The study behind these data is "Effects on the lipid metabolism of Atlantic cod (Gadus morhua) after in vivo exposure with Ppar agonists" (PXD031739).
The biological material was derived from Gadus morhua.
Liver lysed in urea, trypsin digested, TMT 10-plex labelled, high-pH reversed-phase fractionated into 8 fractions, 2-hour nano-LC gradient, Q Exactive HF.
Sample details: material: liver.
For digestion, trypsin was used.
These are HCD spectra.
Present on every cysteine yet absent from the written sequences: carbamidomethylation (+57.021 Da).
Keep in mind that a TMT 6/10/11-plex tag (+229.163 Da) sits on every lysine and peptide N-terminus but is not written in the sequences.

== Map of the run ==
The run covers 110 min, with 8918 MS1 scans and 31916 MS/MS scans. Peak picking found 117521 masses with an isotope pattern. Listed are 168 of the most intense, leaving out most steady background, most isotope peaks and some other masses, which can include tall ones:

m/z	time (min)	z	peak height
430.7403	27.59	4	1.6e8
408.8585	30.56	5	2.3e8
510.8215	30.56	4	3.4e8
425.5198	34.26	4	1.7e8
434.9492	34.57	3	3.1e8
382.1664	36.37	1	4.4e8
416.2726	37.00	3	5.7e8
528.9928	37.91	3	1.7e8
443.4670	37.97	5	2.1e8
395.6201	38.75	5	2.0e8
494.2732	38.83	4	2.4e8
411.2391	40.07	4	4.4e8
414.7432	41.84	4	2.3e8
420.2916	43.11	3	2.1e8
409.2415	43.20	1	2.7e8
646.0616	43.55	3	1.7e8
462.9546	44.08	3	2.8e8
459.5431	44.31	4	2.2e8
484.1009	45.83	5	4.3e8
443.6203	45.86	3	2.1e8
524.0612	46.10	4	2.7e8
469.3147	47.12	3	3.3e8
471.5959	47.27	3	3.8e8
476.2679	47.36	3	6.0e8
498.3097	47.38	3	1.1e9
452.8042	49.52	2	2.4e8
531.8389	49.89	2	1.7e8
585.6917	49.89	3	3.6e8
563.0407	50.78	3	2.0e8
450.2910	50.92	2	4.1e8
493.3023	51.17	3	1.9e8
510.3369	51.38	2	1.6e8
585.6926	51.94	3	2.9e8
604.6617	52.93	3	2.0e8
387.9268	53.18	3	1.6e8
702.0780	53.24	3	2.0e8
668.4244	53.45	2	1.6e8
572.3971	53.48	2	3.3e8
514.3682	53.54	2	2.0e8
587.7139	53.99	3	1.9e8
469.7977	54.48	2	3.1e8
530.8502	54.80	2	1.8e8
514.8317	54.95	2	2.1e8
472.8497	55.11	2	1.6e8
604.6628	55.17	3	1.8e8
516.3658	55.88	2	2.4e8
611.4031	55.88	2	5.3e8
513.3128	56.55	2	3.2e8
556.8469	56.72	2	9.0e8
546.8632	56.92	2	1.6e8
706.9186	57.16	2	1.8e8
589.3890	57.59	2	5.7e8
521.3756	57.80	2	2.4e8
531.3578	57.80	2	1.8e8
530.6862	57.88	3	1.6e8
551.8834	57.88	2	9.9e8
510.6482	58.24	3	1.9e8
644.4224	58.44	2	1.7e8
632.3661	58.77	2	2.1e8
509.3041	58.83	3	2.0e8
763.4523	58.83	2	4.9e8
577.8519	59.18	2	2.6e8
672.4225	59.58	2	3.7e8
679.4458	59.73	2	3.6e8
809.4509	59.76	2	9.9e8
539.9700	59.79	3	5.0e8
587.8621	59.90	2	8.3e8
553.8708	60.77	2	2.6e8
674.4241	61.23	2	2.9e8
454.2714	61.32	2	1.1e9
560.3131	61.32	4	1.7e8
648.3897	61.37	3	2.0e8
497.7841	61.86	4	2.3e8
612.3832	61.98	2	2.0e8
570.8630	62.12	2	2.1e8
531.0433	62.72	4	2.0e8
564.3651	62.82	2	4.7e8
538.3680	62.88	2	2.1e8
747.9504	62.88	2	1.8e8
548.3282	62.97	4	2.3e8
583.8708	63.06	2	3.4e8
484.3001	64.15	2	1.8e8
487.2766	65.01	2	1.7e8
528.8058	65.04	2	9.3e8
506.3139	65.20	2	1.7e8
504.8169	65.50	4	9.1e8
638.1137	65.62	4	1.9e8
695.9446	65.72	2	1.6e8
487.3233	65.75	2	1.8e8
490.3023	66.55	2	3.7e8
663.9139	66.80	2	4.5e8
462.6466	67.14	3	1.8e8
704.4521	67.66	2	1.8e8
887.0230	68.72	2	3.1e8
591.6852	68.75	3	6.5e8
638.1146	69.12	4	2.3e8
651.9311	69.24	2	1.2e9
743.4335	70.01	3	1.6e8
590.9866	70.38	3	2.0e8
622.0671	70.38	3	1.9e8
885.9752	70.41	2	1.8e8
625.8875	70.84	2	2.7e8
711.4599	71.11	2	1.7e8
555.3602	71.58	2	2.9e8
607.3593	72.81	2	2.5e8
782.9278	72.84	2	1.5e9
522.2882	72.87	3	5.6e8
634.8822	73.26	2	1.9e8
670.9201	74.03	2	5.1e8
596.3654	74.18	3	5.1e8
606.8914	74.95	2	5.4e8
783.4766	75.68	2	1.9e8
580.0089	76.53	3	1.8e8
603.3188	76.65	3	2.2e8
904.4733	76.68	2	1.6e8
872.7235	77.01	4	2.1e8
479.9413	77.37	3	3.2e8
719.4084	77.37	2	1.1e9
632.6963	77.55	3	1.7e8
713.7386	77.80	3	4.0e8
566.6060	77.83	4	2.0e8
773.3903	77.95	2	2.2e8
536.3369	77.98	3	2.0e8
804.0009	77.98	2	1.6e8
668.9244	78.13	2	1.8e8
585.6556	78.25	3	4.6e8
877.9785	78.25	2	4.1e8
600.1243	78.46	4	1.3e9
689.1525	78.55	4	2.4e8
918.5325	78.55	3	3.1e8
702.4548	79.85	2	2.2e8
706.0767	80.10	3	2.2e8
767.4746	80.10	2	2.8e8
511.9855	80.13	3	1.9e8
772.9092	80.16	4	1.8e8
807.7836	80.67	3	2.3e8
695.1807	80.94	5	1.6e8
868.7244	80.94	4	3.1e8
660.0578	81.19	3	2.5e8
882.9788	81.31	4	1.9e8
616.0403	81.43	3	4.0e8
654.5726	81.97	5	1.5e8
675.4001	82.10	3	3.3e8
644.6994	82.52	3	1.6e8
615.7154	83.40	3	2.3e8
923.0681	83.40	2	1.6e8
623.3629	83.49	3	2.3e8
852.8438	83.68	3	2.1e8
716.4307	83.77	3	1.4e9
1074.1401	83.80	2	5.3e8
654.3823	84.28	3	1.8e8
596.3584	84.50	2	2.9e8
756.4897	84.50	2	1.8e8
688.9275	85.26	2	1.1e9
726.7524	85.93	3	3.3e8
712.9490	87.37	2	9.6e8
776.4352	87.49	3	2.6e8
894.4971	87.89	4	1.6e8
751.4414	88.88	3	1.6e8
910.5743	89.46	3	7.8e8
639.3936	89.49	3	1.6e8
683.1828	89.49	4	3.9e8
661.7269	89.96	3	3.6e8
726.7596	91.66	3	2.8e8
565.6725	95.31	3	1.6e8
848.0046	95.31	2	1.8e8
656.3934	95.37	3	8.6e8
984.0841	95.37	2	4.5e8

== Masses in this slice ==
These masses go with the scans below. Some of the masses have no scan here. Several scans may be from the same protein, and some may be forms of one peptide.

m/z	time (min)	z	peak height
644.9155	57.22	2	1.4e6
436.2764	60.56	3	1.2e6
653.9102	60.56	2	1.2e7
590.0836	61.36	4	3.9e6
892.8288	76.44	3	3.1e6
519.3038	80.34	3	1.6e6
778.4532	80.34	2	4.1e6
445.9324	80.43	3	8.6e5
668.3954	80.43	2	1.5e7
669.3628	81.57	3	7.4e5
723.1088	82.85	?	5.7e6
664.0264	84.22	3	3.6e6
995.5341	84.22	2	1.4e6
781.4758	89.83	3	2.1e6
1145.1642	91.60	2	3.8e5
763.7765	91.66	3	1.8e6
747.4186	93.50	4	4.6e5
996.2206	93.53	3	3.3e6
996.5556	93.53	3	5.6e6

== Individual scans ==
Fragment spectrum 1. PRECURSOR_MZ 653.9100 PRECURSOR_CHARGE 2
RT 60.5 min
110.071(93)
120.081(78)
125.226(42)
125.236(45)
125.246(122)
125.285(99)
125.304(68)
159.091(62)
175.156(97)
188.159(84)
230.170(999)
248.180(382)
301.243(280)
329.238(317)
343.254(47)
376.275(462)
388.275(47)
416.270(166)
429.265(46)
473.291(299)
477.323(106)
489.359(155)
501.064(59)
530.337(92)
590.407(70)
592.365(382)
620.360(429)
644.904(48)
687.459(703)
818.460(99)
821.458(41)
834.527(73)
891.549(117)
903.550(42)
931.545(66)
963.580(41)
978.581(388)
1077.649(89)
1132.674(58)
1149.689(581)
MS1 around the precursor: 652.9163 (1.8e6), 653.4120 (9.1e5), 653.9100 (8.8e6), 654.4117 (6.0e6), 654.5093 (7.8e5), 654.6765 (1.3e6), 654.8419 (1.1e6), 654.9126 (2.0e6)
Possible sequences:
- VSGFPTLK: confident
Explained peaks:
Imm-F 120.081
whole tag 230.170
a1 301.243
b1 329.238
y1 376.275
a2 388.275
b2 416.270
b3 473.291
y2 489.359
y3 590.407
a4 592.365
b4 620.360
precursor-H2O++ 644.904
y4 687.459
b6 818.460
y5 834.527
y6 891.549
a7 903.550
b7 931.545
y7 978.581

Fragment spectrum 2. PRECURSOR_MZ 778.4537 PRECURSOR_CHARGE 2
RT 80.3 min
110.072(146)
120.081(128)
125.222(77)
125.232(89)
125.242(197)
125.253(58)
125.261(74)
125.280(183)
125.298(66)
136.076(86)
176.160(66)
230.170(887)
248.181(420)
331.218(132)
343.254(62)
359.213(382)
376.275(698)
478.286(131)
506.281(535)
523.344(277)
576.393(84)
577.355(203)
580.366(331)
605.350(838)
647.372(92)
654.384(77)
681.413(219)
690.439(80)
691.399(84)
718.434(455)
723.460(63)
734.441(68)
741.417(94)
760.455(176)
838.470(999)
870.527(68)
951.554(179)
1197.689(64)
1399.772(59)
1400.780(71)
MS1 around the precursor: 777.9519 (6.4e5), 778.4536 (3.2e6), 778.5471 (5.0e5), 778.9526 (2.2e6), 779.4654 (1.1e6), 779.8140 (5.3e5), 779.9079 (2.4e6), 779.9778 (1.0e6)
Possible sequences:
- EFVIPSMFK: confident
Explained peaks:
Imm-F 120.081
whole tag 230.170
a1 331.218
b1 359.213
y1 376.275
a2 478.286
b2 506.281
y2 523.344
a3 577.355
b3 605.350
y3 654.384
a4 690.439
b4 718.434
y4 741.417
y5 838.470
y6 951.554
y8 1197.689

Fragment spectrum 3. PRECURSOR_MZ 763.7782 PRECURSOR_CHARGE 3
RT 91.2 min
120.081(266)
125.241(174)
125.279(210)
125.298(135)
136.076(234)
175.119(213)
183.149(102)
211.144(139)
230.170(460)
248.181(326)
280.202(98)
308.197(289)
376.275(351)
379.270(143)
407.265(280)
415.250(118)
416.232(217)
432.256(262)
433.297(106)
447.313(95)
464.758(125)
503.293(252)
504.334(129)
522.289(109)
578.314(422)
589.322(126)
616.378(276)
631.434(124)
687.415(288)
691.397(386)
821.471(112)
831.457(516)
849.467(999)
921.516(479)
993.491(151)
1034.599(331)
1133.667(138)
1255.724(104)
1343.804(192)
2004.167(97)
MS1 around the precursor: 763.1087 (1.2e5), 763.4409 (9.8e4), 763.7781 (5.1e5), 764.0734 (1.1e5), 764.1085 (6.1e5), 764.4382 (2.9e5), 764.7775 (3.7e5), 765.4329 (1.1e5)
Possible sequences:
- ANYLASPPLVIAYAIAGTVR: confident
Explained peaks:
Imm-Y 136.076
y1 175.119
int(PL-CO) 183.149
int(PL) 211.144
whole tag 230.170
int(PPL) 308.197
int(PPLV) 407.265
b2 415.250
y4 432.256
y5 503.293
b3 578.314
y6 616.378
y7 687.415
b4 691.397
a6 821.471
b6-H2O 831.457
b6 849.467
y9 921.516
y10 1034.599
y11 1133.667
b10 1255.724
y13 1343.804

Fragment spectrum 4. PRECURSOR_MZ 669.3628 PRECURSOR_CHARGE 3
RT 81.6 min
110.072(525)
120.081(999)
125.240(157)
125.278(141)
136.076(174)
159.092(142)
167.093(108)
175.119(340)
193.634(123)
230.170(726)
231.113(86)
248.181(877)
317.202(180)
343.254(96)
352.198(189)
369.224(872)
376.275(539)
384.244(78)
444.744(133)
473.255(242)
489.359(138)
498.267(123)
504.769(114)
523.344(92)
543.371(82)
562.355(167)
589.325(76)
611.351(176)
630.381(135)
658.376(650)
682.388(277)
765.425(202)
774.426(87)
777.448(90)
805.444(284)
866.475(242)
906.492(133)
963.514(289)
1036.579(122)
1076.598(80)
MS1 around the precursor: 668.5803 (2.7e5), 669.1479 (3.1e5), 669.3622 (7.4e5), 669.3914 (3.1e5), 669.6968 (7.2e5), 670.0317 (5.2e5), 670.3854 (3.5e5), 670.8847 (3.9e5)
Possible sequences:
- SPPFFTGLTM[Oxidation]ALEPPR: fairly confident
Explained peaks:
Imm-F 120.081
y1 175.119
whole tag 230.170
b1 317.202
y3-NH3 352.198
y3 369.224
y4 498.267
y5 611.351
a4 630.381
b4 658.376
y6 682.388
y7-CH4SO 765.425
a5 777.448
b5 805.444
y8-CH4SO 866.475
b6 906.492
b7 963.514
y10-CH4SO 1036.579
b8 1076.598

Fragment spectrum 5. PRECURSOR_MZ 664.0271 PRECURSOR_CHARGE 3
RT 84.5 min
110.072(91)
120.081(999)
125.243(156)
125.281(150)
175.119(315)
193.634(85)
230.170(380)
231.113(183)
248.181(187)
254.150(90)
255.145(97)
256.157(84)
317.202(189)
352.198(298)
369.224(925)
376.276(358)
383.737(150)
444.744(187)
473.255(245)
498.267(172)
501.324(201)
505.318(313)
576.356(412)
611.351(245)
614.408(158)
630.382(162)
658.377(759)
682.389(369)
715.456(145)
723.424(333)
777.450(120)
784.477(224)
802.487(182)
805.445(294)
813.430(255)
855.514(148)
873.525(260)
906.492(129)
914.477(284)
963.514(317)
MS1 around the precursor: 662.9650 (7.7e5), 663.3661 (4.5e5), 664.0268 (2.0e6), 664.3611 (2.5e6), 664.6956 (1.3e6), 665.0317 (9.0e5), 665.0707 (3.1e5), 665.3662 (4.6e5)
Against scan 4, this peptide measures about 16.01 Da lighter. Recurring here: scan 4's b5, b6, b7, y1, y3, y4, y5 and y6.
Possible sequences:
- SPPFFTGLTMALEPPR: confident
Explained peaks:
Imm-F 120.081
y1 175.119
whole tag 230.170
y2-NH3 255.145
b1 317.202
y3-NH3 352.198
y3 369.224
y4 498.267
y5 611.351
a4 630.382
b4 658.377
y6 682.389
a5 777.450
b5 805.445
y7 813.430
b6 906.492
y8 914.477
b7 963.514

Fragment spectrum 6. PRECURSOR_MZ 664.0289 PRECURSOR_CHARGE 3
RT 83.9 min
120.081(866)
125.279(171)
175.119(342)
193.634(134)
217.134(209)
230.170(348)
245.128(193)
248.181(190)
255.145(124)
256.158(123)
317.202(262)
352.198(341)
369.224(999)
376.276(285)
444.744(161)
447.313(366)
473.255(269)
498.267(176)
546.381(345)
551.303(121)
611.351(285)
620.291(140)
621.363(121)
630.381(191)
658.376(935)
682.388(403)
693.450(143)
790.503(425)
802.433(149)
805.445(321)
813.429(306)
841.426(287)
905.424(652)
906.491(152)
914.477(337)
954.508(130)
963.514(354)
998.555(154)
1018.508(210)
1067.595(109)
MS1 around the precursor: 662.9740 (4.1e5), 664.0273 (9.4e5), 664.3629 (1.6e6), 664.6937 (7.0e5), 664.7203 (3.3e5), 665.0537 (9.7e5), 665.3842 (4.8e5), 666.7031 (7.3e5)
The same precursor as scan 5. Recurring here: that scan's b7, y1, y3, y4, y5, y6, y7 and y8.
Possible sequences:
- SPPFFTGLTMALEPPR: confident
Explained peaks:
Imm-F 120.081
y1 175.119
int(PF-CO) 217.134
whole tag 230.170
int(PF) 245.128
y2-NH3 255.145
b1 317.202
y3-NH3 352.198
y3 369.224
y4 498.267
y5 611.351
a4 630.381
b4 658.376
y6 682.388
b5 805.445
y7 813.429
b6 906.491
y8 914.477
b7 963.514

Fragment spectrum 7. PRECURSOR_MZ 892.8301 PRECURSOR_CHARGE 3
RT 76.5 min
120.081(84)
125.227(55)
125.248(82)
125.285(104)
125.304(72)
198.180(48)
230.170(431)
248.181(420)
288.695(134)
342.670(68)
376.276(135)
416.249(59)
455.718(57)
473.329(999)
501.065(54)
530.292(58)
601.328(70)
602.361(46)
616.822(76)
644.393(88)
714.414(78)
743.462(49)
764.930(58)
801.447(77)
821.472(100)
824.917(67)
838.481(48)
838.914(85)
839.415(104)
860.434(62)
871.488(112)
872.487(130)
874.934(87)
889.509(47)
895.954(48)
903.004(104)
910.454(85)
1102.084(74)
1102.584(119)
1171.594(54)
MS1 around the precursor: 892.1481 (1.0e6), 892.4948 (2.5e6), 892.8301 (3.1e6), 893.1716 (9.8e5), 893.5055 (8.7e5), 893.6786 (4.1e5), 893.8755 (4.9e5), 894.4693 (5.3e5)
Possible sequences:
- WNALSAPSDKLYPWDPK picked at isotope +1: confident
Explained peaks:
whole tag 230.170
y1 376.276
b1 416.249
y2 473.329
b2 530.292
b3 601.328
b4 714.414
b10++ 764.930
b5 801.447
b11++ 821.472
y5 871.488
b6 872.487
b12++ 903.004
b15++ 1102.084
b15++ iso1 1102.584
b9 1171.594

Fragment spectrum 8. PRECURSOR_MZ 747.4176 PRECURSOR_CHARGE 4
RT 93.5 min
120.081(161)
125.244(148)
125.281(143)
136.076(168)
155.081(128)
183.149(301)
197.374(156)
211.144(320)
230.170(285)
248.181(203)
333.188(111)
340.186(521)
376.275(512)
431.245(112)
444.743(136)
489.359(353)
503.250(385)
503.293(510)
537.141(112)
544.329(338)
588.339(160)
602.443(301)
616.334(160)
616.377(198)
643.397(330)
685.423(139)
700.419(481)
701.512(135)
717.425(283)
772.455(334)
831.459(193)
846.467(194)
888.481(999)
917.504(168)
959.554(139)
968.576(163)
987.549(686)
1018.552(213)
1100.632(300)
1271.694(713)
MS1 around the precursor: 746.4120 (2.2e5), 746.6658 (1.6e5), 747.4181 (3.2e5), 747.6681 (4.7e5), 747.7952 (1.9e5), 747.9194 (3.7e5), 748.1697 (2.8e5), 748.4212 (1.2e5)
Possible sequences:
- SNLVGMGVIPLEYLPGVTAETLGLTGR: confident
Explained peaks:
Imm-Y 136.076
int(PG) 155.081
int(IP-CO) 183.149
int(IP) 211.144
whole tag 230.170
y3 333.188
int(PLE) 340.186
b2 431.245
int(PLEY) 503.250
y5 503.293
b3 544.329
int(PLEYL) 616.334
y6 616.377
b4 643.397
b5 700.419
y7 717.425
b6 831.459
y8 846.467
b7 888.481
y9 917.504
a8 959.554
b8 987.549
y10 1018.552
b9 1100.632
y13 1271.694

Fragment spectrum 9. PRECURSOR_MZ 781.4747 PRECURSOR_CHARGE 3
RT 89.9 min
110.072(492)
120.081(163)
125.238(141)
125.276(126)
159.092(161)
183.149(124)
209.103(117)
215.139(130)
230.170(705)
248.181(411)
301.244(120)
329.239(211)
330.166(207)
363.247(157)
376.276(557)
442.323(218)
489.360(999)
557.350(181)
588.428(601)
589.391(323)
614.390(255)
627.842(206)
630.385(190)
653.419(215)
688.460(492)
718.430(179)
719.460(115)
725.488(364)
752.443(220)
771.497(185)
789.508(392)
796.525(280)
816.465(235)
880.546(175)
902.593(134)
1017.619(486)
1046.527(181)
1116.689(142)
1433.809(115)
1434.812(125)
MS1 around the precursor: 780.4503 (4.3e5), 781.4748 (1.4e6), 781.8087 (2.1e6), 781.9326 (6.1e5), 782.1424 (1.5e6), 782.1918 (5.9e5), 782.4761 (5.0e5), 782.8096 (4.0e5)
Possible sequences:
- VLFVTIDVTTDIAHVLK: confident
Explained peaks:
Imm-H 110.072
Imm-F 120.081
int(AH) 209.103
int(TI) 215.139
whole tag 230.170
a1 301.244
b1 329.239
int(TID) 330.166
y4++ 363.247
y1 376.276
b2 442.323
y2 489.360
y3 588.428
b3 589.391
b4 688.460
y4 725.488
b5-H2O 771.497
b5 789.508
y5 796.525
b6 902.593
b7 1017.619
b8 1116.689
b11 1433.809
b11 iso1 1434.812

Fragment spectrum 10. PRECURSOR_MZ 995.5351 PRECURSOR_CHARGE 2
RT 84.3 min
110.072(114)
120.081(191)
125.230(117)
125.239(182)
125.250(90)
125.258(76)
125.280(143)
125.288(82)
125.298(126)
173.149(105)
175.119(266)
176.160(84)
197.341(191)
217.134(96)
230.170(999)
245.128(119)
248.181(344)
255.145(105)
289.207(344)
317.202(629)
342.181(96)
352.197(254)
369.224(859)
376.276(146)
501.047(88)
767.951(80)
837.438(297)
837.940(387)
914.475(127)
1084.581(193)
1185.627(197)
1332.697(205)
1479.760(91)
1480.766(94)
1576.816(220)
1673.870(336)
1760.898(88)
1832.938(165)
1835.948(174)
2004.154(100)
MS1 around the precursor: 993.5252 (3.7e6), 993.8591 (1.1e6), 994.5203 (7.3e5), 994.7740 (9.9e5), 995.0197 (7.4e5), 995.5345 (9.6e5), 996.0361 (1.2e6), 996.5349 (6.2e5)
Same neutral mass as scan 5, at another charge and at about the same time. Recurring here: scan 5's b1, y1, y3 and y8.
Possible sequences:
- SPPFFTGLTMALEPPR: confident
Explained peaks:
Imm-F 120.081
y1 175.119
int(PF-CO) 217.134
whole tag 230.170
int(PF) 245.128
y2-NH3 255.145
a1 289.207
b1 317.202
int(PPF) 342.181
y3-NH3 352.197
y3 369.224
y15++ 837.438
y15++ iso1 837.940
y8 914.475
y10 1084.581
y11 1185.627
y12 1332.697
y13 1479.760
y13 iso1 1480.766
y14 1576.816
y15 1673.870

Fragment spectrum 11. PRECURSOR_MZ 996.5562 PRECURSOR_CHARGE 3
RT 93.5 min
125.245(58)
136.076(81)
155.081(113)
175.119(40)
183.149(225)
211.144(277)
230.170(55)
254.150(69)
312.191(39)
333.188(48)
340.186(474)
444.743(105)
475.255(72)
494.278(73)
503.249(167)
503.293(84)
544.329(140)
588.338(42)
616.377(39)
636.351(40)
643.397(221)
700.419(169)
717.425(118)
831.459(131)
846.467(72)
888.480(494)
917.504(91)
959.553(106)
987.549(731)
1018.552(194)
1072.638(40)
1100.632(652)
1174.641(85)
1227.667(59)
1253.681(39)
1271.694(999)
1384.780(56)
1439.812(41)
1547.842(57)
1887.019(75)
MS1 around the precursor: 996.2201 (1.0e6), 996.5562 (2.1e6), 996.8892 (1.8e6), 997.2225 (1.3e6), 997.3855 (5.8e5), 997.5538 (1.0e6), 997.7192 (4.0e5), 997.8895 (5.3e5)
Possible sequences:
- SNLVGMGVIPLEYLPGVTAETLGLTGR picked at isotope +1: confident
Explained peaks:
Imm-Y 136.076
int(PG) 155.081
y1 175.119
int(IP-CO) 183.149
int(IP) 211.144
whole tag 230.170
int(PGV) 254.150
y3 333.188
int(PLE) 340.186
int(PLEY) 503.249
y5 503.293
b3 544.329
y6 616.377
y13++ 636.351
b4 643.397
b5 700.419
y7 717.425
b6 831.459
y8 846.467
b7 888.480
y9 917.504
a8 959.553
b8 987.549
y10 1018.552
a9 1072.638
b9 1100.632
y12 1174.641
y13-H2O 1253.681
y13 1271.694
y14 1384.780
b12 1439.812
y15 1547.842
y18 1887.019

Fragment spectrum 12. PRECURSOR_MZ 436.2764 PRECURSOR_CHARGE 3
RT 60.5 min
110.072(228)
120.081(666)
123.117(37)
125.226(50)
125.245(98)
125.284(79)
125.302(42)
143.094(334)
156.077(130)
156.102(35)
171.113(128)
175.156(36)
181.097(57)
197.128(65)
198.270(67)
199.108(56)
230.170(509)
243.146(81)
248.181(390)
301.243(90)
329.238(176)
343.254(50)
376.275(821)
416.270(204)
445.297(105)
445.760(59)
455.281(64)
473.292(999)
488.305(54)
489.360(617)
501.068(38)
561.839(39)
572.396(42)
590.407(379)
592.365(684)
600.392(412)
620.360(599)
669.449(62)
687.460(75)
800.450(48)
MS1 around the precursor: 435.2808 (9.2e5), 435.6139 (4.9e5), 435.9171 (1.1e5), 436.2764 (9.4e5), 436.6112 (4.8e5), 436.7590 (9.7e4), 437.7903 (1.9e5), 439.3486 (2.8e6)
The same neutral mass as scan 1, at another charge and at about the same time. Recurring here: scan 1's b1, b2, b3, b4, y1, y2, y3 and y4.
Possible sequences:
- VSGFPTLK: confident
Explained peaks:
Imm-F 120.081
int(PT-CO) 171.113
int(PT-H2O) 181.097
int(PT) 199.108
whole tag 230.170
a1 301.243
b1 329.238
y1 376.275
b2 416.270
a3 445.297
b3-H2O 455.281
b3 473.292
y2 489.360
y3-H2O 572.396
y3 590.407
a4 592.365
b4 620.360
y4-H2O 669.449
y4 687.460
b6-H2O 800.450

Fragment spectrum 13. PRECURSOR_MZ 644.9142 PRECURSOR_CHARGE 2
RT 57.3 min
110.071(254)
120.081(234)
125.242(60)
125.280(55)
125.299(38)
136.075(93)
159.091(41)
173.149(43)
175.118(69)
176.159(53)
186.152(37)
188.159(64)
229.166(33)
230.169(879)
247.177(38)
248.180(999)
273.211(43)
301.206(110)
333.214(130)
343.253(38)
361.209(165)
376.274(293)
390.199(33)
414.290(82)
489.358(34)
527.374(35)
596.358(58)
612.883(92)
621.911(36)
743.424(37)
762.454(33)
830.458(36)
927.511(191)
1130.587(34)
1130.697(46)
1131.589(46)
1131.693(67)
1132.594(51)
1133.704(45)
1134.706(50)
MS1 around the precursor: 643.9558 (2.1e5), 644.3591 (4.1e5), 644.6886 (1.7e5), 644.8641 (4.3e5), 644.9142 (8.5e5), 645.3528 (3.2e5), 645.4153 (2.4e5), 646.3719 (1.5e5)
Possible sequences: unknown

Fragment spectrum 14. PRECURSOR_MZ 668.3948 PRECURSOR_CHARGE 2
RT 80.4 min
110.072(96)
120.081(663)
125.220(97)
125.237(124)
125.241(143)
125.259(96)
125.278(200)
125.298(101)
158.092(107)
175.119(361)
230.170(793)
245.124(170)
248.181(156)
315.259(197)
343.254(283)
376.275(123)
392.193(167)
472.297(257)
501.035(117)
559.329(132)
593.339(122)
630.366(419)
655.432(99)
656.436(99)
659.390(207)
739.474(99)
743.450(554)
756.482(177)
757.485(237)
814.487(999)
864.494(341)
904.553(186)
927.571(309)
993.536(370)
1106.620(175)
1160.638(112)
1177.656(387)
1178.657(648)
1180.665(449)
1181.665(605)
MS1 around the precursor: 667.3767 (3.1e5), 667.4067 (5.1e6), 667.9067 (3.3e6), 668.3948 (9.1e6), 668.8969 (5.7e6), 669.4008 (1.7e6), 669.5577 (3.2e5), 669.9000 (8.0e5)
Possible sequences:
- LESALAIFSR: confident
Explained peaks:
Imm-F 120.081
y1-NH3 158.092
y1 175.119
whole tag 230.170
y2-NH3 245.124
a1 315.259
b1 343.254
y3-NH3 392.193
b2 472.297
b3 559.329
y5 593.339
b4 630.366
precursor-H2O++ 659.390
b5 743.450
b6 814.487
y8 864.494
b7 927.571
y9 993.536

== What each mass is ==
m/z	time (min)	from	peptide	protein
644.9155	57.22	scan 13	unlabelled	-
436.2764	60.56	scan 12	VSGFPTLK	Protein disulfide-isomerase (A0A8C4ZMX3)
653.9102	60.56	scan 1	VSGFPTLK	Protein disulfide-isomerase (A0A8C4ZMX3)
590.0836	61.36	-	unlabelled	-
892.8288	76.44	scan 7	WNALSAPSDKLYPWDPK picked at isotope +1	aco1
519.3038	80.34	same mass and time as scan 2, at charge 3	EFVIPSMFK	aco1
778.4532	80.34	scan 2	EFVIPSMFK	aco1
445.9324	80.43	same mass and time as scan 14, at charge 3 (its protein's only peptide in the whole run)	LESALAIFSR	crym (rests on one peptide)
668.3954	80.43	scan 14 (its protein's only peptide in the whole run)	LESALAIFSR	crym (rests on one peptide)
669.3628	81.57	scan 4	SPPFFTGLTM[Oxidation]ALEPPR	aco1
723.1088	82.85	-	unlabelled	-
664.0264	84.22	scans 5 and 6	SPPFFTGLTMALEPPR	aco1
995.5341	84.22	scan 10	SPPFFTGLTMALEPPR	aco1
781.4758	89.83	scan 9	VLFVTIDVTTDIAHVLK	Protein disulfide-isomerase (A0A8C4ZMX3)
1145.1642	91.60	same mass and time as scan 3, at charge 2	ANYLASPPLVIAYAIAGTVR	aco1
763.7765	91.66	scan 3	ANYLASPPLVIAYAIAGTVR	aco1
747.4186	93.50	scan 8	SNLVGMGVIPLEYLPGVTAETLGLTGR	aco1
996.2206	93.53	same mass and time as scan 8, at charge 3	SNLVGMGVIPLEYLPGVTAETLGLTGR	aco1
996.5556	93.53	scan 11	SNLVGMGVIPLEYLPGVTAETLGLTGR picked at isotope +1	aco1

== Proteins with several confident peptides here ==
- Scans 1, 9 and 12: 2 peptides of Protein disulfide-isomerase (A0A8C4ZMX3). These scans cover residues 337-353 and 486-493 of its 559 residues.
- Scans 2, 3, 4, 5, 6, 7, 8, 10 and 11: 5 peptides of Iron-responsive element-binding protein 1 (aco1, A0A8C5ADF2). These scans cover residues 574-593, 628-636, 649-665, 671-686 and 832-858 of its 916 residues.